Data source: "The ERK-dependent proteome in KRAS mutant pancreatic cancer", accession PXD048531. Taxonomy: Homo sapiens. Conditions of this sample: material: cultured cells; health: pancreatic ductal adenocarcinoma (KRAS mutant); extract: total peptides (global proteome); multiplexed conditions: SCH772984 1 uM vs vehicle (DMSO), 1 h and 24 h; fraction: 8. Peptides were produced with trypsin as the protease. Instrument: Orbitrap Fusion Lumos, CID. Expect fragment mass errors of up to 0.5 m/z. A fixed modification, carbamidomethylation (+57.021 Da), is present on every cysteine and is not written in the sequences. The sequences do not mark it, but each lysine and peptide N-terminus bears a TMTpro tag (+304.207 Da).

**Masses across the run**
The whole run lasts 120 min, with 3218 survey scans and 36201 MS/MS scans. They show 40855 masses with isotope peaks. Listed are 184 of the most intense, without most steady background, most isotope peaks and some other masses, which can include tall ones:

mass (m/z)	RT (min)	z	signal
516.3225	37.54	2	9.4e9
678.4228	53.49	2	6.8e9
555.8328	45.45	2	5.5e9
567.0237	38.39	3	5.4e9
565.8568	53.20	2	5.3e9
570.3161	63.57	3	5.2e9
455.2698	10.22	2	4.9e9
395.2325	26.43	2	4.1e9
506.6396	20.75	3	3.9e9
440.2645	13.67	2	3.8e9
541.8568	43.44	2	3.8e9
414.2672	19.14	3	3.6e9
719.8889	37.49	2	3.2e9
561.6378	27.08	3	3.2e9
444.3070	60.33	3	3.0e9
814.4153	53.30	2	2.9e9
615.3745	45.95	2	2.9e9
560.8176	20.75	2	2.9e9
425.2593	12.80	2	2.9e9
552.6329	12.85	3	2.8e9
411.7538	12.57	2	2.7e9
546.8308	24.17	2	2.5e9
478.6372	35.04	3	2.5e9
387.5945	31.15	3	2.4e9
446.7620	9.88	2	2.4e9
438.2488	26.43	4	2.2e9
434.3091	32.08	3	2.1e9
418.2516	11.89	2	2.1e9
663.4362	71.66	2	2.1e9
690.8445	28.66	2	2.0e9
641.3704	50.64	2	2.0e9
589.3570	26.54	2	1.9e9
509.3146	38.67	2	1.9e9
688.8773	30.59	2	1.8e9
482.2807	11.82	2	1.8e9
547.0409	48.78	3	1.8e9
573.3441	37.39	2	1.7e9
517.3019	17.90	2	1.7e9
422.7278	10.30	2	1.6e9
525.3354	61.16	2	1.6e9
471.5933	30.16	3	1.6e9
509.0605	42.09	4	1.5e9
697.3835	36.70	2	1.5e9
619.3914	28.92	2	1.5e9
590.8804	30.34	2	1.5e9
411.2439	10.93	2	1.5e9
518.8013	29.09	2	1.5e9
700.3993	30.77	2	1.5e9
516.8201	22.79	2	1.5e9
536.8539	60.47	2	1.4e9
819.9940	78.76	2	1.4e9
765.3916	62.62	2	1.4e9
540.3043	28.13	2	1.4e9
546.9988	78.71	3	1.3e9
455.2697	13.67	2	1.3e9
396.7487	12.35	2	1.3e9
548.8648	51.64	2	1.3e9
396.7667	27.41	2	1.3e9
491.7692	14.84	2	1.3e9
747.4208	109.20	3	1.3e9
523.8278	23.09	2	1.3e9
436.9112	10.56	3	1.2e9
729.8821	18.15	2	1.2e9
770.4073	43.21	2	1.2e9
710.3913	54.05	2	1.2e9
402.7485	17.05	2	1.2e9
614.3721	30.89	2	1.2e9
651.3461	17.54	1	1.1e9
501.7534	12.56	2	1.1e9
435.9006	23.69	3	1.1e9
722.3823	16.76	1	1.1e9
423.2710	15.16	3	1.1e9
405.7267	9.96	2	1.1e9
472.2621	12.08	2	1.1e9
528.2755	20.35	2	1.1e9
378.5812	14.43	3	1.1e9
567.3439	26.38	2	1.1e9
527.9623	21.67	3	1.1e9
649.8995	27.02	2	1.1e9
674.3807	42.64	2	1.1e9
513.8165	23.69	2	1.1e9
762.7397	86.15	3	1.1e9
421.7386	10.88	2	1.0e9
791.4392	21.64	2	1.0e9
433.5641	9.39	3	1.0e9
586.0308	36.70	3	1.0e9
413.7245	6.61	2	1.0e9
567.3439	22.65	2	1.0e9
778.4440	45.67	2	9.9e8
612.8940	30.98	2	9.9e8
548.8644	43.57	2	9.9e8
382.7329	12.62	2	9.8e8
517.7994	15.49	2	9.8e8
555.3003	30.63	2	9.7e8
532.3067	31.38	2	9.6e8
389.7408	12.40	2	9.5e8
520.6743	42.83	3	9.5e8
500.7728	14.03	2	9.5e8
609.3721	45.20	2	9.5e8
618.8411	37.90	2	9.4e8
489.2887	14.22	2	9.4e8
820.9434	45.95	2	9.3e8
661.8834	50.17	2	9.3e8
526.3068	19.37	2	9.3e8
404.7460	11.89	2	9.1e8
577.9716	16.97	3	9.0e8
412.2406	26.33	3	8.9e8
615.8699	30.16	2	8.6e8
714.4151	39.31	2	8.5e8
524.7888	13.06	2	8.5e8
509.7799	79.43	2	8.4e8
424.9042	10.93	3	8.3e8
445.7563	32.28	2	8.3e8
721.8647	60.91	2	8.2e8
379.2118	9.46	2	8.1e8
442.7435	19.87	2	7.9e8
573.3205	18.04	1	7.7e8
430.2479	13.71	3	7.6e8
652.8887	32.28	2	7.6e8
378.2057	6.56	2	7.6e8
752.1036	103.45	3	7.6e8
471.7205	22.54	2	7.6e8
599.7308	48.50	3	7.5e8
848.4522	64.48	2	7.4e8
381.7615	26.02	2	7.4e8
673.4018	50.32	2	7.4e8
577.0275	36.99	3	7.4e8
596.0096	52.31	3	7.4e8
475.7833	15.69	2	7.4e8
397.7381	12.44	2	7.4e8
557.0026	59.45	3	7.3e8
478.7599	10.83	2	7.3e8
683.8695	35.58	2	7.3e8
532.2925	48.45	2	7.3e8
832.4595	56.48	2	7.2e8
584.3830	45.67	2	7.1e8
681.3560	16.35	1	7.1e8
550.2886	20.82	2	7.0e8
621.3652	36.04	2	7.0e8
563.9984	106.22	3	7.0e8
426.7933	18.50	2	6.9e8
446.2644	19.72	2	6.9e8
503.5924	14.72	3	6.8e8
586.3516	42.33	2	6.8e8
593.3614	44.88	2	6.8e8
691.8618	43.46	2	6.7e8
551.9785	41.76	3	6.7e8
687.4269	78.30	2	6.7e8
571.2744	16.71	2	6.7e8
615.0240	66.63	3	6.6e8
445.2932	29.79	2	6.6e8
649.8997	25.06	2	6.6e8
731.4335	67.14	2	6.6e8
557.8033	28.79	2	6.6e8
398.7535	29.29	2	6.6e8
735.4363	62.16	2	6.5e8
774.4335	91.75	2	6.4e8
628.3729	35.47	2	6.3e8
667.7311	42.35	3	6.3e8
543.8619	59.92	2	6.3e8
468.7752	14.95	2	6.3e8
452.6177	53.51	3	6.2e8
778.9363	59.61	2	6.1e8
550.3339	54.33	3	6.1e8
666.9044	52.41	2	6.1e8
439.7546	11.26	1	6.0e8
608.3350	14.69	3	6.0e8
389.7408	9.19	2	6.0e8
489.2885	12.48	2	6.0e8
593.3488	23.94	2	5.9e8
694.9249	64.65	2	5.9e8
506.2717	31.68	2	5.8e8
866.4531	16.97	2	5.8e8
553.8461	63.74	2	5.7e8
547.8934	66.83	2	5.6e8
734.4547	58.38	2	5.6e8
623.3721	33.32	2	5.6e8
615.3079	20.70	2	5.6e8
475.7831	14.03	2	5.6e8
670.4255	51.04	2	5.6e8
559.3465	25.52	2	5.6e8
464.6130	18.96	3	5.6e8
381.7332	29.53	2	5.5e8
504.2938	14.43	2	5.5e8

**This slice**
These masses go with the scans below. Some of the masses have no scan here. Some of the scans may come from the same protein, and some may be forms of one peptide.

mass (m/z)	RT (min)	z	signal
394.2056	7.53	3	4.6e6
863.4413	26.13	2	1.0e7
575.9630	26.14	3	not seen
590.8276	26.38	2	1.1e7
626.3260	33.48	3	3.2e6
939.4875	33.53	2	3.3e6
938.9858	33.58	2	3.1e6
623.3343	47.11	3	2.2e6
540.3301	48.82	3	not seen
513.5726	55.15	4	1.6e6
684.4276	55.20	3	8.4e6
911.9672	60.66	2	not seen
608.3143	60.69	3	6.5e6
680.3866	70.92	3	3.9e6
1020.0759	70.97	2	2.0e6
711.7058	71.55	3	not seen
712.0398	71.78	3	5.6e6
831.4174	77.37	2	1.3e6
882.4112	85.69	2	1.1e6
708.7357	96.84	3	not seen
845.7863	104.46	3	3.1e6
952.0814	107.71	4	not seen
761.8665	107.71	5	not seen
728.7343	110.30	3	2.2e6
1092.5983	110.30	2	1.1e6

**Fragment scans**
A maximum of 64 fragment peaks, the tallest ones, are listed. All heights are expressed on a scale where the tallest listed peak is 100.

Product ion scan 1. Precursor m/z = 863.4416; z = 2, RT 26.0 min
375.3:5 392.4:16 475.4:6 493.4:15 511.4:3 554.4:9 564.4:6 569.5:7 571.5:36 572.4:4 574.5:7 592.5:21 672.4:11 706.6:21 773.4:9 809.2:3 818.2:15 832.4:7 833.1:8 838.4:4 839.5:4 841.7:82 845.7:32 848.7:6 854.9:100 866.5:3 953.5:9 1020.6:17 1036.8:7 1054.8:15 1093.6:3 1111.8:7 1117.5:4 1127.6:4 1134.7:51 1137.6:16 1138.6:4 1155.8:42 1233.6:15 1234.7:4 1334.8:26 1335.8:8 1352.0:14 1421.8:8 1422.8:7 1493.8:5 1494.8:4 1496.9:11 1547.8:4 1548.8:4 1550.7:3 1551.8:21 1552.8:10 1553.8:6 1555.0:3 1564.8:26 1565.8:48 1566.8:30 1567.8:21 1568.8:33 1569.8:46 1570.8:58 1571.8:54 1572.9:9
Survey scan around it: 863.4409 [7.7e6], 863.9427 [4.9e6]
Best hit: STVNCSTTPVAER
Estimated confidence: confident, 99%
Also possible: none close
Identified fragments: [(375.3, "y3"), (571.5, "y5"), (672.4, "y6"), (773.4, "y7"), (1020.6, "y9"), (1134.7, "y10"), (1233.6, "y11"), (1334.8, "y12"), (392.4, "b1"), (493.4, "b2"), (592.5, "b3"), (706.6, "b4"), (866.5, "b5"), (953.5, "b6"), (1054.8, "b7"), (1155.8, "b8"), (1352.0, "b10"), (1551.8, "b12"), (554.4, "y5-NH3"), (1117.5, "y10-NH3"), (475.4, "b2-H2O"), (574.5, "b3-H2O"), (848.7, "b5-H2O"), (1036.8, "b7-H2O"), (1137.6, "b8-H2O"), (564.4, "a3"), (1127.6, "a8"), (854.9, "p-H2O^2+"), (572.4, "y5 13C"), (1335.8, "y12 13C"), (1552.8, "b12 13C")]

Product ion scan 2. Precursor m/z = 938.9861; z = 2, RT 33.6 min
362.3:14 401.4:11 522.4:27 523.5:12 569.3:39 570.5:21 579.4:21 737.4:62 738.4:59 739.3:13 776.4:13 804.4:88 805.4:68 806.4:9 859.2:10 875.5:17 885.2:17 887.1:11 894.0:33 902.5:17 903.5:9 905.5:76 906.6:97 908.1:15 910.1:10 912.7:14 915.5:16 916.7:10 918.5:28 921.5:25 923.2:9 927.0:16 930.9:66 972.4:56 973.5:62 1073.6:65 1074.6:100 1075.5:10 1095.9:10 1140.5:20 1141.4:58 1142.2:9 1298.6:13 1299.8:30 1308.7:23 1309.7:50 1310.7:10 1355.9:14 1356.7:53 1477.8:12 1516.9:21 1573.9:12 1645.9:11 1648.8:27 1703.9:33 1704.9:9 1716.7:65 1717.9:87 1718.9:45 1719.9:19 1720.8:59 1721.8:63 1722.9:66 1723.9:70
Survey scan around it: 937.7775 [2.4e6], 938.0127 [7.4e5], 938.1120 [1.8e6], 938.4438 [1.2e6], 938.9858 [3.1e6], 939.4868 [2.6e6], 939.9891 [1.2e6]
Best hit: GCGPQPAPAPAPAPER
Estimated confidence: confident, 99%
Also possible: none close
Identified fragments: [(401.4, "y3"), (569.3, "y5"), (737.4, "y7"), (905.5, "y9"), (1073.6, "y11"), (1298.6, "y13"), (1355.9, "y14"), (362.3, "b1"), (522.4, "b2"), (579.4, "b3"), (804.4, "b5"), (972.4, "b7"), (1140.5, "b9"), (1308.7, "b11"), (1573.9, "b14"), (776.4, "a5"), (523.5, "b2 13C")]

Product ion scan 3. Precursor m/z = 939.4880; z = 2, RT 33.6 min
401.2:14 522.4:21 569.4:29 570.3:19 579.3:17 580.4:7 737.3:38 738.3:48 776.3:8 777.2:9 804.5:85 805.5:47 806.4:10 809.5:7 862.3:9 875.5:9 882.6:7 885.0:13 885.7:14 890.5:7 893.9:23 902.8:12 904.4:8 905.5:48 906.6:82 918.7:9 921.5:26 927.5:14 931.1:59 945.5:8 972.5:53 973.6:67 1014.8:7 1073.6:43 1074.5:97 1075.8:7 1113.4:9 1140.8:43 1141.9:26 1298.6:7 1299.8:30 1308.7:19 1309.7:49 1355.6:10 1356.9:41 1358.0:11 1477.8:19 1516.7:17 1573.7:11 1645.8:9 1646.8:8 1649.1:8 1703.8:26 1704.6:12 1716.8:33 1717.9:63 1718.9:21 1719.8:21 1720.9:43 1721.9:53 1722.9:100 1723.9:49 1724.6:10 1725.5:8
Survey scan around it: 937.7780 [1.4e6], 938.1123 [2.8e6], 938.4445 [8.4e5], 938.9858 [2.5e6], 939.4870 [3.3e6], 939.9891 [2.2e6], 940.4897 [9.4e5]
Best hit: GCGPQPAPAPAPAPER with an M+1 precursor
Estimated confidence: probable, 85%
Also possible: GCGPQ[Deamidated]PAPAPAPAPER, unlikely, 10%
The extra dalton could be deamidation or an isotope peak.
Identified fragments, assuming the first: [(401.2, "y3"), (569.4, "y5"), (737.3, "y7"), (905.5, "y9"), (1073.6, "y11"), (1298.6, "y13"), (1355.6, "y14"), (522.4, "b2"), (579.3, "b3"), (804.5, "b5"), (972.5, "b7"), (1140.8, "b9"), (1308.7, "b11"), (1573.7, "b14"), (580.4, "b3 13C"), (805.5, "b5 13C"), (1141.9, "b9 13C")]

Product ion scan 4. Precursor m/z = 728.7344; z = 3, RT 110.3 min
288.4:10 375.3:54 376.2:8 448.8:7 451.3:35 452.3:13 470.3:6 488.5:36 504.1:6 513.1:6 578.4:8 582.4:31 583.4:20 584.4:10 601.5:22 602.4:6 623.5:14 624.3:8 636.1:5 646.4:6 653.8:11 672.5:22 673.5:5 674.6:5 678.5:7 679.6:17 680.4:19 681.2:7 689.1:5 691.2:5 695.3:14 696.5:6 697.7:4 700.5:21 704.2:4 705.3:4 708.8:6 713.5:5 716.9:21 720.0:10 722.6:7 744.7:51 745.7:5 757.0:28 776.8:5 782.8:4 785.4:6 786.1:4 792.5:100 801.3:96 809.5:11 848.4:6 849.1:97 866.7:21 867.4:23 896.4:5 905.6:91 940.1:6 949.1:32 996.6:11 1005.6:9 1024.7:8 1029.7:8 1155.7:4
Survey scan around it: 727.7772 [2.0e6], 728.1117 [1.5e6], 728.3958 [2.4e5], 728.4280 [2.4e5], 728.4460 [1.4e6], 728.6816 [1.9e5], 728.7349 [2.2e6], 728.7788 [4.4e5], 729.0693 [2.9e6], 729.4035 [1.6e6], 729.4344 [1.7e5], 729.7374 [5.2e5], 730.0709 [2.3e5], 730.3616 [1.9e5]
Best hit: IIDYSQMDELALLSLR
Estimated confidence: confident, 99%
Also possible: none close
Identified fragments: [(288.4, "y2"), (375.3, "y3"), (488.5, "y4"), (601.5, "y5"), (672.5, "y6"), (1029.7, "y9"), (646.4, "b3"), (809.5, "b4"), (1024.7, "b6"), (1155.7, "b7"), (700.5, "b9^2+"), (757.0, "b10^2+"), (792.5, "b11^2+"), (849.1, "b12^2+"), (905.6, "b13^2+"), (949.1, "b14^2+"), (1005.6, "b15^2+"), (470.3, "y4-H2O"), (679.6, "y12-H2O^2+"), (940.1, "b14-H2O^2+"), (996.6, "b15-H2O^2+ or a6"), (376.2, "y3 13C"), (602.4, "y5 13C"), (673.5, "y6 13C")]

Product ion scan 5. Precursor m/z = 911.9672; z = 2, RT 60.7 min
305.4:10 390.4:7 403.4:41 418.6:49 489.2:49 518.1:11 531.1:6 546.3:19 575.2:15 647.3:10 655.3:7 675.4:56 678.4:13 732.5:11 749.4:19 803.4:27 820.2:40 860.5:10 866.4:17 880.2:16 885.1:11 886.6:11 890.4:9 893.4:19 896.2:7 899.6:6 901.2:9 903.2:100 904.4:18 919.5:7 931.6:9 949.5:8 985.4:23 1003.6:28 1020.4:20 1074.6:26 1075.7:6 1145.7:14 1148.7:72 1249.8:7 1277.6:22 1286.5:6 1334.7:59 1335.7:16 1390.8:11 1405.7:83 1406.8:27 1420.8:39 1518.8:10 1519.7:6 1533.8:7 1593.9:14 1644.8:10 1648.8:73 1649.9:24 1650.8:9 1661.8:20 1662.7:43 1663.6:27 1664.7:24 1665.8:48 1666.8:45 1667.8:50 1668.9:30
Best hit: LAGEGATVAACDLDR
Estimated confidence: confident, 99%
Also possible: none close
Identified fragments: [(403.4, "y3"), (518.1, "y4"), (678.4, "y5"), (749.4, "y6"), (820.2, "y7"), (919.5, "y8"), (1020.4, "y9"), (1148.7, "y11"), (575.2, "y11^2+"), (1277.6, "y12"), (1334.7, "y13"), (1405.7, "y14"), (418.6, "b1"), (489.2, "b2"), (675.4, "b4"), (732.5, "b5"), (803.4, "b6"), (1003.6, "b8"), (1074.6, "b9"), (1145.7, "b10"), (1420.8, "b12"), (1533.8, "b13"), (1648.8, "b14"), (886.6, "b7-H2O"), (390.4, "a1"), (647.3, "a4"), (546.3, "b3 or y10^2+"), (903.2, "p-H2O^2+"), (1075.7, "b9 13C"), (1335.7, "y13 13C"), (1406.8, "y14 13C"), (1649.9, "b14 13C")]

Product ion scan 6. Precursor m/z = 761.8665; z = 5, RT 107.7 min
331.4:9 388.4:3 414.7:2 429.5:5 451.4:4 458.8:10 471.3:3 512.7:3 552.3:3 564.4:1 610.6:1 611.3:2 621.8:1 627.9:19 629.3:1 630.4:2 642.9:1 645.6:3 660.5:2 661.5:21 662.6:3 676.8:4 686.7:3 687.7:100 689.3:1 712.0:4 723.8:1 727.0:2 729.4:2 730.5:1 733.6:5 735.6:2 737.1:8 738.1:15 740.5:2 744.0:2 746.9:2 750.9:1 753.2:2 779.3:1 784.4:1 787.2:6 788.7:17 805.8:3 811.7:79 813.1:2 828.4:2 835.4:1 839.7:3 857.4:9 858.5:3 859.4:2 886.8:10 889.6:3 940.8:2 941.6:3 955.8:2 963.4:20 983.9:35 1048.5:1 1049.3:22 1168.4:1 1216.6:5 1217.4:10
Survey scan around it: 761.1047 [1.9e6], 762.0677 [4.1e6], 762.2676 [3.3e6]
Best hit: LPDVVLKPPPLFPDTDYKPVPLK
Estimated confidence: confident, 99%
Also possible: none close
Identified fragments: [(451.4, "y1"), (661.5, "y3"), (331.4, "y3^2+"), (857.4, "y5"), (429.5, "y5^2+"), (645.6, "y6^2+"), (627.9, "y11^3+"), (1216.6, "y16^2+"), (811.7, "y16^3+"), (729.4, "b4"), (941.6, "b6"), (687.7, "b7^2+"), (889.6, "b11^2+"), (963.4, "b12^2+"), (983.9, "b18^3+"), (1049.3, "b20^3+"), (662.6, "y3 13C"), (730.5, "b4 13C"), (858.5, "y5 13C")]

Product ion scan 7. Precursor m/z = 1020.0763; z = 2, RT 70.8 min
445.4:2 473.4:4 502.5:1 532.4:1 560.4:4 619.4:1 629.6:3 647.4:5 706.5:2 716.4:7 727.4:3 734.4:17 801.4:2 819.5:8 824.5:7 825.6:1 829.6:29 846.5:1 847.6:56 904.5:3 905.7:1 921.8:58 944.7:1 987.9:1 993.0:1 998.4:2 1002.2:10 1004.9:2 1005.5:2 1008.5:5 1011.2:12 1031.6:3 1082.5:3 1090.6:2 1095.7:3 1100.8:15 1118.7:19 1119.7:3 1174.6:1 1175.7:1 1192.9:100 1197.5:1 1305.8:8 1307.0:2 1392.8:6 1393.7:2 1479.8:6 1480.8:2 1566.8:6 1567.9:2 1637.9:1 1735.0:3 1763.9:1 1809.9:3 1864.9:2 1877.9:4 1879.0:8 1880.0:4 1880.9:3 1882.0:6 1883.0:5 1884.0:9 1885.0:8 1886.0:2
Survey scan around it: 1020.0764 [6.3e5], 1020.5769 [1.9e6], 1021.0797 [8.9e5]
Best hit: PASSSLPSSPPPQLLTR
Estimated confidence: confident, 99%
Also possible: none close
Identified fragments: [(727.4, "y6"), (824.5, "y7"), (921.8, "y8"), (1095.7, "y10"), (1192.9, "y11"), (1305.8, "y12"), (1392.8, "y13"), (1479.8, "y14"), (1566.8, "y15"), (473.4, "b2"), (560.4, "b3"), (647.4, "b4"), (734.4, "b5"), (847.6, "b6"), (1031.6, "b8"), (1118.7, "b9"), (904.5, "y8-NH3"), (716.4, "b5-H2O"), (829.6, "b6-H2O"), (1100.8, "b9-H2O"), (445.4, "a2"), (706.5, "a5"), (1090.6, "a9"), (819.5, "a6 or y16^2+"), (1011.2, "p-H2O^2+"), (825.6, "y7 13C"), (905.7, "y8-NH3 13C"), (1119.7, "b9 13C"), (1307.0, "y12 13C"), (1393.7, "y13 13C"), (1480.8, "y14 13C"), (1567.9, "y15 13C")]

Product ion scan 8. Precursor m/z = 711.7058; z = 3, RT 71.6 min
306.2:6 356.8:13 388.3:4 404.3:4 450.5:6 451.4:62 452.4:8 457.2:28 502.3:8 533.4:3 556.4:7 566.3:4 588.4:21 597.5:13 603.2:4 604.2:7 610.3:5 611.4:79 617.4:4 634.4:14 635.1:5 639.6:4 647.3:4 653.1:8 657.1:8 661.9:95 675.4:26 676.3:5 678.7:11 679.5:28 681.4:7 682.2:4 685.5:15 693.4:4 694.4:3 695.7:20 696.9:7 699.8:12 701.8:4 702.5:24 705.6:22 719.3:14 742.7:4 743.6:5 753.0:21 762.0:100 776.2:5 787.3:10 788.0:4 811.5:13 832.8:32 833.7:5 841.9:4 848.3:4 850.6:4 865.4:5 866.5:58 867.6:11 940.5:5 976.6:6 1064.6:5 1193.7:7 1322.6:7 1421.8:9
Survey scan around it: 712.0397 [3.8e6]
Best hit: VEGEFPTEEVTCK
Estimated confidence: confident, 99%
Also possible: none close
Identified fragments: [(451.4, "y1"), (611.4, "y2"), (306.2, "y2^2+"), (356.8, "y3^2+"), (811.5, "y4"), (940.5, "y5"), (634.4, "y8^2+"), (865.4, "y12^2+"), (404.3, "b1"), (533.4, "b2"), (719.3, "b4"), (866.5, "b5"), (1064.6, "b7"), (1193.7, "b8"), (597.5, "b8^2+"), (1322.6, "b9"), (661.9, "b9^2+"), (1421.8, "b10"), (762.0, "b11^2+"), (841.9, "b12^2+"), (588.4, "b8-H2O^2+"), (653.1, "b9-H2O^2+"), (702.5, "b10-H2O^2+"), (753.0, "b11-H2O^2+"), (832.8, "b12-H2O^2+"), (452.4, "y1 13C"), (867.6, "b5 13C")]

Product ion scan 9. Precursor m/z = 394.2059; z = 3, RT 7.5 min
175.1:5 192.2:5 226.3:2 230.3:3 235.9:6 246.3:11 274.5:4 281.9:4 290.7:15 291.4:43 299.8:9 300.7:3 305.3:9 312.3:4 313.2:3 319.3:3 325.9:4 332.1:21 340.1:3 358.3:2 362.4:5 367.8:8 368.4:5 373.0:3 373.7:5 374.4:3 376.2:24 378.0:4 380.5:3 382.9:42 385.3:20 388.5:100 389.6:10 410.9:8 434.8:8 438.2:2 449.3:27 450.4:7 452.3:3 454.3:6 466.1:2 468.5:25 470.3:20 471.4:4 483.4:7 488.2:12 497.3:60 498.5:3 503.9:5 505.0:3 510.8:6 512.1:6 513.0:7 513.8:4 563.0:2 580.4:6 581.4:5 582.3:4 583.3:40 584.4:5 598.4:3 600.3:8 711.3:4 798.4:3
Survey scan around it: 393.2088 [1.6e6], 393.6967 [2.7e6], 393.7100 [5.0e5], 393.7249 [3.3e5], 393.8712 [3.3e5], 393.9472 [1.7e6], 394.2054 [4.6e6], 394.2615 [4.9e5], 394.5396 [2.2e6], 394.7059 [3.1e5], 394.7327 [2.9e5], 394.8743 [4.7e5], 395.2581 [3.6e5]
Best hit: YDQSHAR
Estimated confidence: confident, 99%
Also possible: none close
Identified fragments: [(246.3, "y2"), (470.3, "y4"), (598.4, "y5"), (299.8, "y5^2+"), (583.3, "b2"), (798.4, "b4"), (468.5, "b5^2+"), (290.7, "y5-H2O^2+"), (388.5, "p-H2O^3+"), (471.4, "y4 13C"), (584.4, "b2 13C")]

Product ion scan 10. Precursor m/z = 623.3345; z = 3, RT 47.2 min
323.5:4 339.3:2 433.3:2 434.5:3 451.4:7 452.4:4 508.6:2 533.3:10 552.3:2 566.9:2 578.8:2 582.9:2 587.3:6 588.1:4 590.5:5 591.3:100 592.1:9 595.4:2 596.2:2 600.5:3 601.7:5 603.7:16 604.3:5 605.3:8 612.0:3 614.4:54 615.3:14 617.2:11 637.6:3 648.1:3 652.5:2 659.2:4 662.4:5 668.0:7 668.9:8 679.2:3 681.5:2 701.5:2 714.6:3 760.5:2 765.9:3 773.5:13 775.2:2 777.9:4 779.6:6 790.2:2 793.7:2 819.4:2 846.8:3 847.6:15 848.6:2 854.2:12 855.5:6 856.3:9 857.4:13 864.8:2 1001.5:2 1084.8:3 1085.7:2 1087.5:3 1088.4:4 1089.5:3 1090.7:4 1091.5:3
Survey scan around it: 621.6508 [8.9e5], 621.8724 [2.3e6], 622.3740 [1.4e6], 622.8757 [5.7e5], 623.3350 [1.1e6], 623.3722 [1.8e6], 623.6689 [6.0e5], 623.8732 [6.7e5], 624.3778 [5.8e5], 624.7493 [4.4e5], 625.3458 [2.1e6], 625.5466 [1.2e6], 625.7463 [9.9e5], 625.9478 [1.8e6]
Best hit: none found

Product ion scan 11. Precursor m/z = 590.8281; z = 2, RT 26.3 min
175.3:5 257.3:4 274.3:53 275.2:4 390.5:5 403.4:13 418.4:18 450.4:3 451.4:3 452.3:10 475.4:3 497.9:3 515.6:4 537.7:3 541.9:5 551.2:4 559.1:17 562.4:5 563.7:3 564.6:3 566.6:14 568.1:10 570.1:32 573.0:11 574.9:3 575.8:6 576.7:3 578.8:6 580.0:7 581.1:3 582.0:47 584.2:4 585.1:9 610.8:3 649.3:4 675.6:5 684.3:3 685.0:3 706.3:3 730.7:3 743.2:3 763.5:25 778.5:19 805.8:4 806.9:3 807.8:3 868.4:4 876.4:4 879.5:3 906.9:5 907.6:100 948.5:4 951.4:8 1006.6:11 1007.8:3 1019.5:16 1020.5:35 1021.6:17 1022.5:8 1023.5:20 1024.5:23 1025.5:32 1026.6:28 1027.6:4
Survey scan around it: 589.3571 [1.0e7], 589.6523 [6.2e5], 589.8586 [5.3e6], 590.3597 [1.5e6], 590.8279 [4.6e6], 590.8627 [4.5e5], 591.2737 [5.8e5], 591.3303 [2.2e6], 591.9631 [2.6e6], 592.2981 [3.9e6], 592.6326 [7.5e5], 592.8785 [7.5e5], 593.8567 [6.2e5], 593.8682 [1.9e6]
Best hit: LGSSEEVR
Estimated confidence: confident, 99%
Also possible: none close
Identified fragments: [(175.3, "y1"), (274.3, "y2"), (403.4, "y3"), (763.5, "y7"), (418.4, "b1"), (475.4, "b2"), (562.4, "b3"), (649.3, "b4"), (778.5, "b5"), (907.6, "b6"), (1006.6, "b7"), (257.3, "y2-NH3"), (390.5, "a1"), (879.5, "a6"), (582.0, "p-H2O^2+")]

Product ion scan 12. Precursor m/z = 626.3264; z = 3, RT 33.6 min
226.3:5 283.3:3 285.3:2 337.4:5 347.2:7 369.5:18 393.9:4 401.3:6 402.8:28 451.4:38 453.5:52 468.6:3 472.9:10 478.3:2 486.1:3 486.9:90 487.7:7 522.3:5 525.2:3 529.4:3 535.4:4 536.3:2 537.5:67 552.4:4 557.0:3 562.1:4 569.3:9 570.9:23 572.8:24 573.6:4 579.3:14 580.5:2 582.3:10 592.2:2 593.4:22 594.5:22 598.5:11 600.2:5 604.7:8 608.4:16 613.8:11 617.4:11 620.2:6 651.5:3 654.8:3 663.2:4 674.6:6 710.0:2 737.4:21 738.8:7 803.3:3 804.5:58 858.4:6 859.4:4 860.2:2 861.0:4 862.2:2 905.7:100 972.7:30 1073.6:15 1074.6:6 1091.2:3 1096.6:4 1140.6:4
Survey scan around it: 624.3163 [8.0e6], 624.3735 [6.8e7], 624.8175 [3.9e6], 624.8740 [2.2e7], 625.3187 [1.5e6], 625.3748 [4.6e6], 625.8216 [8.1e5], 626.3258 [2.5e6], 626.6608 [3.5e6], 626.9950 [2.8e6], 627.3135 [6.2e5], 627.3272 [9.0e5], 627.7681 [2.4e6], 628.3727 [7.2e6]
Same neutral mass as scan 2, at another charge and at about the same time. The peaks in common include scan 2's b5, b7, b9, y3, y5, y7, y9 and y11.
Best hit: GCGPQPAPAPAPAPER
Estimated confidence: probable, 90%
Also possible: none close
Identified fragments: [(401.3, "y3"), (569.3, "y5"), (285.3, "y5^2+"), (737.4, "y7"), (369.5, "y7^2+"), (905.7, "y9"), (453.5, "y9^2+"), (1073.6, "y11"), (537.5, "y11^2+"), (522.3, "b2"), (579.3, "b3"), (804.5, "b5"), (402.8, "b5^2+"), (451.4, "b6^2+"), (972.7, "b7"), (486.9, "b7^2+"), (535.4, "b8^2+"), (1140.6, "b9"), (570.9, "b9^2+"), (580.5, "b3 13C"), (1074.6, "y11 13C")]

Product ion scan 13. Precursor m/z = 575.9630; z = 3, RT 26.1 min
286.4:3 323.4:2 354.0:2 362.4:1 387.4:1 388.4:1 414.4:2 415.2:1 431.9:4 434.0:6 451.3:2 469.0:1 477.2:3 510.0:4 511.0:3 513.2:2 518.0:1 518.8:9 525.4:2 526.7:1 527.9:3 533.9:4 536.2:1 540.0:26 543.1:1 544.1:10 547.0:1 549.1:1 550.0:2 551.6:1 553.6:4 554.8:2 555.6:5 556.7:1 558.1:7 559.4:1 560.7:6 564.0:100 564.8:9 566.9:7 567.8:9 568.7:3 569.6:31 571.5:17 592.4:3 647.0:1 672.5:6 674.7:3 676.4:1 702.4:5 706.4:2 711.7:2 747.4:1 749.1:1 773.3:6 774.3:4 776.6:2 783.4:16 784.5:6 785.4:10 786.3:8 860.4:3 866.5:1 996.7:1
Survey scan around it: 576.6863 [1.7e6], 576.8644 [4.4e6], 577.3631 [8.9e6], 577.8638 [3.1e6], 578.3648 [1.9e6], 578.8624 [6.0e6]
Same neutral mass as scan 1, at another charge and at about the same time. Recurring here: scan 1's b3, y5, y6 and y7.
Best hit: STVNCSTTPVAER
Estimated confidence: confident, 99%
Also possible: none close
Identified fragments: [(571.5, "y5"), (672.5, "y6"), (773.3, "y7"), (860.4, "y8"), (567.8, "y10^2+"), (592.4, "b3"), (527.9, "b7^2+"), (518.8, "b7-H2O^2+"), (569.6, "b8-H2O^2+"), (774.3, "y7 13C")]

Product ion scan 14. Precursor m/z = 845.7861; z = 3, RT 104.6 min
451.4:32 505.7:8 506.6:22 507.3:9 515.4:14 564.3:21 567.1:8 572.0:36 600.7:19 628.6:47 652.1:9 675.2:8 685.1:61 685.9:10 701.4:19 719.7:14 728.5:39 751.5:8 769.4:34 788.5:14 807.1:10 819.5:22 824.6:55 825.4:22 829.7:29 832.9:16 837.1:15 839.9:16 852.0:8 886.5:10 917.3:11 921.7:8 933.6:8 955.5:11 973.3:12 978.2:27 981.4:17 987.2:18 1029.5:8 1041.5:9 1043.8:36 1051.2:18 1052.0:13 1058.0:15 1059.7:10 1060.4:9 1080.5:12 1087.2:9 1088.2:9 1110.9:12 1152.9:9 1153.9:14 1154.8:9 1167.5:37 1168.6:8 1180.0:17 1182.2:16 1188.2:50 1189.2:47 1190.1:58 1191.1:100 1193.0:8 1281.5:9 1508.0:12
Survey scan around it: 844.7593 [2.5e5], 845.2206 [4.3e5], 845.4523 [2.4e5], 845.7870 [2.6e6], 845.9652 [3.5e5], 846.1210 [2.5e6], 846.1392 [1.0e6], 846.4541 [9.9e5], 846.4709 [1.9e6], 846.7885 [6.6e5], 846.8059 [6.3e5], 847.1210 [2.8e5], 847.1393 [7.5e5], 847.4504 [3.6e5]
Best hit: EKFEILSVESLCEGMR
Estimated confidence: confident, 99%
Also possible: none close
Identified fragments: [(652.1, "y5"), (981.4, "y8"), (1080.5, "y9"), (1167.5, "y10"), (507.3, "b3^2+"), (572.0, "b4^2+"), (628.6, "b5^2+"), (685.1, "b6^2+"), (728.5, "b7^2+"), (886.5, "b10^2+"), (1087.2, "b13^2+"), (933.6, "b11-H2O^2+"), (839.9, "p-H2O^3+"), (1168.6, "y10 13C")]

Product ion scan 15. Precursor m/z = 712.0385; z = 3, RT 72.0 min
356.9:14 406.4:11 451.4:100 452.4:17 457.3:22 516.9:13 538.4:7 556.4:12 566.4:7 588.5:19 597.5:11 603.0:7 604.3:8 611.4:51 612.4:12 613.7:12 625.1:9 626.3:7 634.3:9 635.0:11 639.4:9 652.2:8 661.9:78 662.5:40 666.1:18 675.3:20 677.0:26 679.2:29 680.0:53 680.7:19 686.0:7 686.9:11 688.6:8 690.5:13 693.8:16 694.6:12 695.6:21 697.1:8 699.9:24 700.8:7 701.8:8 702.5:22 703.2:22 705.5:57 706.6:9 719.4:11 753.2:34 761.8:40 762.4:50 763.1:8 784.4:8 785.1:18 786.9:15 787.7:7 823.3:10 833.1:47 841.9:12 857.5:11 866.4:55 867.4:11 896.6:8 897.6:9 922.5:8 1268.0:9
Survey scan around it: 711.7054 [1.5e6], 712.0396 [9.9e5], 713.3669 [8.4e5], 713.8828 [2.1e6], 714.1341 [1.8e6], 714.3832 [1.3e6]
Best hit: VEGEFPTEEVTCK with an M+1 precursor
Estimated confidence: confident, 99%
Also possible: none close
Identified fragments: [(451.4, "y1"), (611.4, "y2"), (356.9, "y3^2+"), (406.4, "y4^2+"), (634.3, "y8^2+"), (719.4, "b4"), (866.4, "b5"), (597.5, "b8^2+"), (661.9, "b9^2+"), (762.4, "b11^2+"), (841.9, "b12^2+"), (922.5, "y5-H2O"), (588.5, "b8-H2O^2+"), (753.2, "b11-H2O^2+"), (833.1, "b12-H2O^2+"), (702.5, "b10-H2O^2+ or b4-NH3"), (452.4, "y1 13C"), (612.4, "y2 13C"), (867.4, "b5 13C")]

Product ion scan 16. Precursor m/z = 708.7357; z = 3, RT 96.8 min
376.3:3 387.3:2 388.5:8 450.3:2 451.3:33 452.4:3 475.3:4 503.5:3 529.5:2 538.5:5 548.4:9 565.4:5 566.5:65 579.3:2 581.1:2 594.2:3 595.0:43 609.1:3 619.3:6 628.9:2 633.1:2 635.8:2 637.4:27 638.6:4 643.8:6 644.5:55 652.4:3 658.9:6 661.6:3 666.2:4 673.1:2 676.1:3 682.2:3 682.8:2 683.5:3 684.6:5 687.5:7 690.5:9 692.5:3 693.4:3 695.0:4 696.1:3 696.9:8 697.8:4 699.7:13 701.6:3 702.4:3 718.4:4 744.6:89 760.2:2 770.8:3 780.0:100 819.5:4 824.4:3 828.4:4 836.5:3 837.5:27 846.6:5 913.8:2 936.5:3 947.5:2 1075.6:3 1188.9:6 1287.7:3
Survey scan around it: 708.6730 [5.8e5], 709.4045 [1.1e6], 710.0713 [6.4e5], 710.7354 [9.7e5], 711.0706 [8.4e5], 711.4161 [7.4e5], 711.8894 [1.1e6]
Best hit: AVGWGATQLVEAADK
Estimated confidence: confident, 99%
Also possible: none close
Identified fragments: [(451.3, "y1"), (566.5, "y2"), (637.4, "y3"), (837.5, "y5"), (936.5, "y6"), (376.3, "b1"), (475.3, "b2"), (718.4, "b4"), (846.6, "b6"), (947.5, "b7"), (1075.6, "b8"), (1188.9, "b9"), (595.0, "b9^2+"), (1287.7, "b10"), (644.5, "b10^2+"), (744.6, "b12^2+"), (780.0, "b13^2+"), (548.4, "y2-H2O"), (819.5, "y5-H2O"), (699.7, "b11-H2O^2+"), (690.5, "y4-H2O or a4"), (452.4, "y1 13C"), (638.6, "y3 13C")]

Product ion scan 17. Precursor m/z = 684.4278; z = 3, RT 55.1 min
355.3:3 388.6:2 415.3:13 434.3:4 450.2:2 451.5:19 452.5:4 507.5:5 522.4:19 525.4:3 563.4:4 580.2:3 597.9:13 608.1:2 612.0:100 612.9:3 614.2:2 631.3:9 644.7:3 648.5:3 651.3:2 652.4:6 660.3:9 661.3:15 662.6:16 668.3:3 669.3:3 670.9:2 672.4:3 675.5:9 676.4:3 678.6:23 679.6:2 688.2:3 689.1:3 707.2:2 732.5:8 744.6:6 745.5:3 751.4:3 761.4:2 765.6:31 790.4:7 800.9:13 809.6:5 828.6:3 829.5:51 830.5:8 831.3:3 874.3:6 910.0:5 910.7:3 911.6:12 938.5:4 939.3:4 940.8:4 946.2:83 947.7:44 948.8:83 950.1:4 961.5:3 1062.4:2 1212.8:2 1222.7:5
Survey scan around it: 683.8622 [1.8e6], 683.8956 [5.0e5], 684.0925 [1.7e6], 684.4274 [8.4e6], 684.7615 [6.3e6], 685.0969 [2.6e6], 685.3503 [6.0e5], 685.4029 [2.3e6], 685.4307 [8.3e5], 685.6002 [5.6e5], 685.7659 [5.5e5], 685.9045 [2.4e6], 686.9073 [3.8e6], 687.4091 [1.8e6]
Best hit: EEINKPPIAK
Estimated confidence: confident, 99%
Also possible: none close
Identified fragments: [(451.5, "y1"), (522.4, "y2"), (732.5, "y4"), (829.5, "y5"), (415.3, "y5^2+"), (631.3, "y6^2+"), (809.6, "y9^2+"), (563.4, "b2"), (790.4, "b4"), (1222.7, "b5"), (612.0, "b5^2+"), (660.3, "b6^2+"), (765.6, "b8^2+"), (678.6, "p-H2O^3+"), (452.5, "y1 13C"), (830.5, "y5 13C")]

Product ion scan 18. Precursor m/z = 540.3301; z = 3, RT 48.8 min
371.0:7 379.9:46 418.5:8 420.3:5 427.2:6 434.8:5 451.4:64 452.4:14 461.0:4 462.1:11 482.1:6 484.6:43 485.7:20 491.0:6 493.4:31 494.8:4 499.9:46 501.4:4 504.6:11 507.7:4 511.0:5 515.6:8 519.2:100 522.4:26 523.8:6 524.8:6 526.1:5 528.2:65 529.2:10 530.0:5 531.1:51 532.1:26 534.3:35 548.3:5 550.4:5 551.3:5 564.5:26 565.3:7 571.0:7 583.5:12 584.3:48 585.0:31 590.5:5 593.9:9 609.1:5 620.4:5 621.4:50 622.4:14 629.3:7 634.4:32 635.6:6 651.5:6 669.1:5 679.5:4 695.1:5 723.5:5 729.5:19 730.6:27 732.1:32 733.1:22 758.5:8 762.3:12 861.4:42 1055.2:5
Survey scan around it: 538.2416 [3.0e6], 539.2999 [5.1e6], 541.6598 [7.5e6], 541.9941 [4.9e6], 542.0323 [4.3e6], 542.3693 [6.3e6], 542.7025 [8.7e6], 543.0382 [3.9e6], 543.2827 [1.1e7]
Best hit: ITN[Deamidated]QVHGLK
Estimated confidence: confident, 98%
Also possible: none close
Identified fragments: [(451.4, "y1"), (564.5, "y2"), (621.4, "y3"), (758.5, "y4"), (379.9, "y4^2+"), (493.4, "y6^2+"), (634.4, "b3"), (762.3, "b4"), (861.4, "b5"), (499.9, "b6^2+"), (528.2, "b7^2+"), (585.0, "b8^2+"), (501.4, "b2-H2O"), (519.2, "b2 or b7-H2O^2+"), (534.3, "p-H2O^3+"), (452.4, "y1 13C"), (565.3, "y2 13C"), (622.4, "y3 13C"), (635.6, "b3 13C")]

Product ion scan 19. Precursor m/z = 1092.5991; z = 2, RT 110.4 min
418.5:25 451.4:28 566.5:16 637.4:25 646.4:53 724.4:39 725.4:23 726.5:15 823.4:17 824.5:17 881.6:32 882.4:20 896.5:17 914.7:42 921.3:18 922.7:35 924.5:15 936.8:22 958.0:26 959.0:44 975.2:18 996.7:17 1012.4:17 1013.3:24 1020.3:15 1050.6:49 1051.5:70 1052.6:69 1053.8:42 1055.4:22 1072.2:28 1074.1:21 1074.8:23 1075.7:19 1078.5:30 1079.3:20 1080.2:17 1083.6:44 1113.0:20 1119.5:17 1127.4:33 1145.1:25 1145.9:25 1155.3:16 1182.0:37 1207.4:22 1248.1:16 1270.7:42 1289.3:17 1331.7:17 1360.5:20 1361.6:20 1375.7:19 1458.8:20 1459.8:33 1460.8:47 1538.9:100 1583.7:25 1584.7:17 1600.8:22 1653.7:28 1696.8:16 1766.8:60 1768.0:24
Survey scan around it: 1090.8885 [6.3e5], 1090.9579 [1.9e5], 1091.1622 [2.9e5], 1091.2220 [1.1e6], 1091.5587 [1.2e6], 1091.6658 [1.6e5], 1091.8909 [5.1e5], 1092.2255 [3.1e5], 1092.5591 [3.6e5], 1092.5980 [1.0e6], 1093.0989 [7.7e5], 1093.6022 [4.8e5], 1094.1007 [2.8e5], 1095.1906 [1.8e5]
Best hit: IIDYSQMDELALLSLR
Estimated confidence: confident, 99%
Also possible: none close
Identified fragments: [(914.7, "y8"), (1375.7, "y12"), (1538.9, "y13"), (1653.7, "y14"), (1766.8, "y15"), (418.5, "b1"), (646.4, "b3"), (896.5, "b5"), (1270.7, "b8"), (1583.7, "b11"), (1696.8, "b12"), (996.7, "a6"), (1083.6, "p-H2O^2+"), (1584.7, "b11 13C"), (1768.0, "y15 13C")]

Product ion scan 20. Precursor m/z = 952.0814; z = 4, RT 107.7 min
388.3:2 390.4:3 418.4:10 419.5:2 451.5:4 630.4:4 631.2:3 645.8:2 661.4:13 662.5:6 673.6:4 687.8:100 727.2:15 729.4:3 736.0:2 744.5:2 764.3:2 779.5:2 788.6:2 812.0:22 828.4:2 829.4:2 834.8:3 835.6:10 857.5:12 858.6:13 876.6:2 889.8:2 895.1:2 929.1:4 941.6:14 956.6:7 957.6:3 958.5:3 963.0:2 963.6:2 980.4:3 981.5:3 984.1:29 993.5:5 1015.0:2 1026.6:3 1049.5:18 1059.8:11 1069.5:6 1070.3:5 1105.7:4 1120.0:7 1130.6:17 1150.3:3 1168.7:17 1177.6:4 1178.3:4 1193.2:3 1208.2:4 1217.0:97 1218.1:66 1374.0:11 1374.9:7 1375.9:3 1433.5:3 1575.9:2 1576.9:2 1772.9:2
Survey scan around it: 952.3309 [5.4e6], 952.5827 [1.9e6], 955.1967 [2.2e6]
The same neutral mass as scan 6, at another charge and at about the same time. The peaks in common include scan 6's b4, b6, b7^2+, b18^3+, y1, y3, y5 and y16^2+.
Best hit: LPDVVLKPPPLFPDTDYKPVPLK
Estimated confidence: confident, 99%
Also possible: none close
Identified fragments: [(451.5, "y1"), (661.4, "y3"), (857.5, "y5"), (1217.0, "y16^2+"), (993.5, "y18^3+"), (1059.8, "y20^3+"), (418.4, "b1"), (630.4, "b3"), (729.4, "b4"), (828.4, "b5"), (941.6, "b6"), (1374.0, "b7"), (687.8, "b7^2+"), (736.0, "b8^2+"), (1069.5, "b14^2+"), (984.1, "b18^3+"), (390.4, "a1"), (727.2, "y7^2+ or b8-H2O^2+"), (419.5, "b1 13C"), (662.5, "y3 13C"), (1374.9, "b7 13C")]

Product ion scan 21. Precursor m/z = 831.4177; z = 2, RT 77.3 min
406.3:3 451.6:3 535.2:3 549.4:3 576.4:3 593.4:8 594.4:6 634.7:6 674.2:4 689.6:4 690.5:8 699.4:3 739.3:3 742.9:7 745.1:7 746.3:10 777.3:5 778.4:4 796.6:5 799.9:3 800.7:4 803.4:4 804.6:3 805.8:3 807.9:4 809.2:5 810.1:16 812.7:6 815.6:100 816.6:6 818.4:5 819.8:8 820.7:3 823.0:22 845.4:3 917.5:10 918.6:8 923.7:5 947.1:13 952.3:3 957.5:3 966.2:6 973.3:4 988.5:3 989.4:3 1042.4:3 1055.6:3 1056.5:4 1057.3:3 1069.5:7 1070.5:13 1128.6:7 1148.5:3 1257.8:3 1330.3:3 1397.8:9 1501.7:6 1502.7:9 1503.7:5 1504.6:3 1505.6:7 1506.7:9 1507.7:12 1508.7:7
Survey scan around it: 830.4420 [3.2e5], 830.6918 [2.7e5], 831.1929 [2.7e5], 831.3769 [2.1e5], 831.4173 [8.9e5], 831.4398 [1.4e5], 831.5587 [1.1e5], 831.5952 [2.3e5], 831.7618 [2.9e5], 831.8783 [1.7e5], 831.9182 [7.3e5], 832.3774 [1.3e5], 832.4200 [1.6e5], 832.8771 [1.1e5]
Best hit: TEGFCGLPSFSR
Estimated confidence: likely, 65%
Also possible: none close
Identified fragments: [(593.4, "y5"), (1070.5, "y9"), (406.3, "b1"), (535.2, "b2"), (739.3, "b4"), (1069.5, "b7"), (576.4, "y5-NH3"), (746.3, "y7-NH3"), (1148.5, "b8-H2O")]

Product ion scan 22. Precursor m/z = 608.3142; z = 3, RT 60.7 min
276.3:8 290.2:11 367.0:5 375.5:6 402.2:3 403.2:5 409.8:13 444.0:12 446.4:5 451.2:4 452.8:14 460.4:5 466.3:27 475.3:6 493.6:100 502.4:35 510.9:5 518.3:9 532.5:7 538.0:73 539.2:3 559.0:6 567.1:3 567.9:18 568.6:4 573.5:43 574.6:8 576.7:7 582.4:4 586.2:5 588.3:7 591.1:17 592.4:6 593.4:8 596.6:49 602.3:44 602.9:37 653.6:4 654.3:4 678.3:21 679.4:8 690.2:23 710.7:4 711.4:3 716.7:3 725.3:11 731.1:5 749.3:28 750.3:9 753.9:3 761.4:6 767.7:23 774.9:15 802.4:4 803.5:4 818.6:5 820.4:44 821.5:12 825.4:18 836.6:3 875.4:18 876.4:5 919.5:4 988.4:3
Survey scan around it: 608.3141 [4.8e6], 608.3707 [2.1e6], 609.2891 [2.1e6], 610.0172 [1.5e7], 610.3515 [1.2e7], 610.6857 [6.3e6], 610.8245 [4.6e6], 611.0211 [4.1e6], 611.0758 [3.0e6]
Same neutral mass as scan 5, at another charge and at about the same time. Shared peaks include that scan's y3, y4, y5, y6, y7 and y8.
Best hit: LAGEGATVAACDLDR
Estimated confidence: confident, 99%
Also possible: none close
Identified fragments: [(290.2, "y2"), (403.2, "y3"), (518.3, "y4"), (678.3, "y5"), (749.3, "y6"), (820.4, "y7"), (919.5, "y8"), (460.4, "y8^2+"), (510.9, "y9^2+"), (452.8, "b7^2+"), (502.4, "b8^2+"), (538.0, "b9^2+"), (573.5, "b10^2+"), (767.7, "b13^2+"), (825.4, "b14^2+"), (444.0, "b7-H2O^2+"), (493.6, "b8-H2O^2+"), (602.3, "p-H2O^3+"), (679.4, "y5 13C"), (750.3, "y6 13C"), (821.5, "y7 13C")]

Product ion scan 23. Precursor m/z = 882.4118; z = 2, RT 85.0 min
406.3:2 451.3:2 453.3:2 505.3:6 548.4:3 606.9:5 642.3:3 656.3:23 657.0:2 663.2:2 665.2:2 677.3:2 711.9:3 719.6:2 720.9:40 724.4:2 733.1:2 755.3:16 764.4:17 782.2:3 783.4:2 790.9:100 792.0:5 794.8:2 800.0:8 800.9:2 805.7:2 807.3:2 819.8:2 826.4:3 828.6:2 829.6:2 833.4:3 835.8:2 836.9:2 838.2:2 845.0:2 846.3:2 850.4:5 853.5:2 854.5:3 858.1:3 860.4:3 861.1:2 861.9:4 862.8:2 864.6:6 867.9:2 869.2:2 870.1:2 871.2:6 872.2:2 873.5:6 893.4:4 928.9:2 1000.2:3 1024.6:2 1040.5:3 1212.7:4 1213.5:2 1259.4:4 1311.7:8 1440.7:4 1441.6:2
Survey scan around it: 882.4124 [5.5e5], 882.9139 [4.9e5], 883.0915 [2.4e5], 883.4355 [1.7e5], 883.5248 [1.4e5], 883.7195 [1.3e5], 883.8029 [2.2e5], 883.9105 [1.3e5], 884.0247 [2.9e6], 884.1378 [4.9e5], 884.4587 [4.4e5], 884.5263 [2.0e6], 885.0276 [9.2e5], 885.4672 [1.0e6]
Best hit: TVCVEM[Oxidation]GDVESAF
Estimated confidence: probable, 90%
Also possible: none close
Identified fragments: [(453.3, "y4"), (724.4, "y7"), (871.2, "y8"), (1259.4, "y11"), (406.3, "b1"), (505.3, "b2"), (764.4, "b4"), (893.4, "b5"), (1040.5, "b6"), (1212.7, "b8"), (1311.7, "b9"), (1440.7, "b10"), (873.5, "p-H2O^2+"), (872.2, "y8 13C"), (1213.5, "b8 13C"), (1441.6, "b10 13C")]

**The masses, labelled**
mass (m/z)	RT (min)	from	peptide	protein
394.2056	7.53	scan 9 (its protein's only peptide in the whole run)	YDQSHAR	ZNF761 (rests on one peptide)
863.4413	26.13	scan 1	STVNCSTTPVAER	NUP88
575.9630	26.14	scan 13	STVNCSTTPVAER	NUP88
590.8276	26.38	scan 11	LGSSEEVR	MTCL2
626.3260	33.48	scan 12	GCGPQPAPAPAPAPER	MTCL2
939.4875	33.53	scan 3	GCGPQPAPAPAPAPER with an M+1 precursor	MTCL2
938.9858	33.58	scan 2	GCGPQPAPAPAPAPER	MTCL2
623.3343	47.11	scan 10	unassigned	-
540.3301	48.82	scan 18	ITN[Deamidated]QVHGLK	PSMD7
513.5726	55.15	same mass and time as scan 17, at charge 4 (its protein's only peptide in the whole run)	EEINKPPIAK	KIAA0319L (rests on one peptide)
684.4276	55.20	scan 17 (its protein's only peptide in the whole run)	EEINKPPIAK	KIAA0319L (rests on one peptide)
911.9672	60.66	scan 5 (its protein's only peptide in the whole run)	LAGEGATVAACDLDR	HSD17B8 (rests on one peptide)
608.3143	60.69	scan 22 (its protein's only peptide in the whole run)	LAGEGATVAACDLDR	HSD17B8 (rests on one peptide)
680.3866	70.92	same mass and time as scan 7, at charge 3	PASSSLPSSPPPQLLTR	NUP88
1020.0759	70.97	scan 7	PASSSLPSSPPPQLLTR	NUP88
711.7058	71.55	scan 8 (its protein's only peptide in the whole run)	VEGEFPTEEVTCK	RPUSD2 (rests on one peptide)
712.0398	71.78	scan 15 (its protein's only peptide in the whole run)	VEGEFPTEEVTCK with an M+1 precursor	RPUSD2 (rests on one peptide)
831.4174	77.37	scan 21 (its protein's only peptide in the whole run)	TEGFCGLPSFSR (uncertain)	ALKBH4, if the peptide is right (rests on one peptide)
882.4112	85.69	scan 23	TVCVEM[Oxidation]GDVESAF	ALDH9A1
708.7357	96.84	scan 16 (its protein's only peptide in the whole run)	AVGWGATQLVEAADK	HIP1R (rests on one peptide)
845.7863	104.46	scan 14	EKFEILSVESLCEGMR	PDCD11
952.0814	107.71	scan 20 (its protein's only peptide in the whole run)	LPDVVLKPPPLFPDTDYKPVPLK	POLR3G (rests on one peptide)
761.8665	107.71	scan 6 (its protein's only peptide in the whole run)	LPDVVLKPPPLFPDTDYKPVPLK	POLR3G (rests on one peptide)
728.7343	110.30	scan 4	IIDYSQMDELALLSLR	PDCD11
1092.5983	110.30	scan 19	IIDYSQMDELALLSLR	PDCD11

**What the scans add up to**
- Scans 1, 7 and 13: 2 peptides of Nuclear pore complex protein Nup88 (NUP88, Q99567). These scans cover residues 42-58 and 151-163 of its 741 residues.
- Scans 2, 3, 11 and 12: 2 peptides of Microtubule cross-linking factor 2 (MTCL2, O94964). These scans cover residues 12-27 and 1579-1586 of its 1661 residues.
- Scans 4, 14 and 19: 2 peptides of Protein RRP5 homolog (PDCD11, Q14690). These scans cover residues 70-85 and 421-436 of its 1871 residues.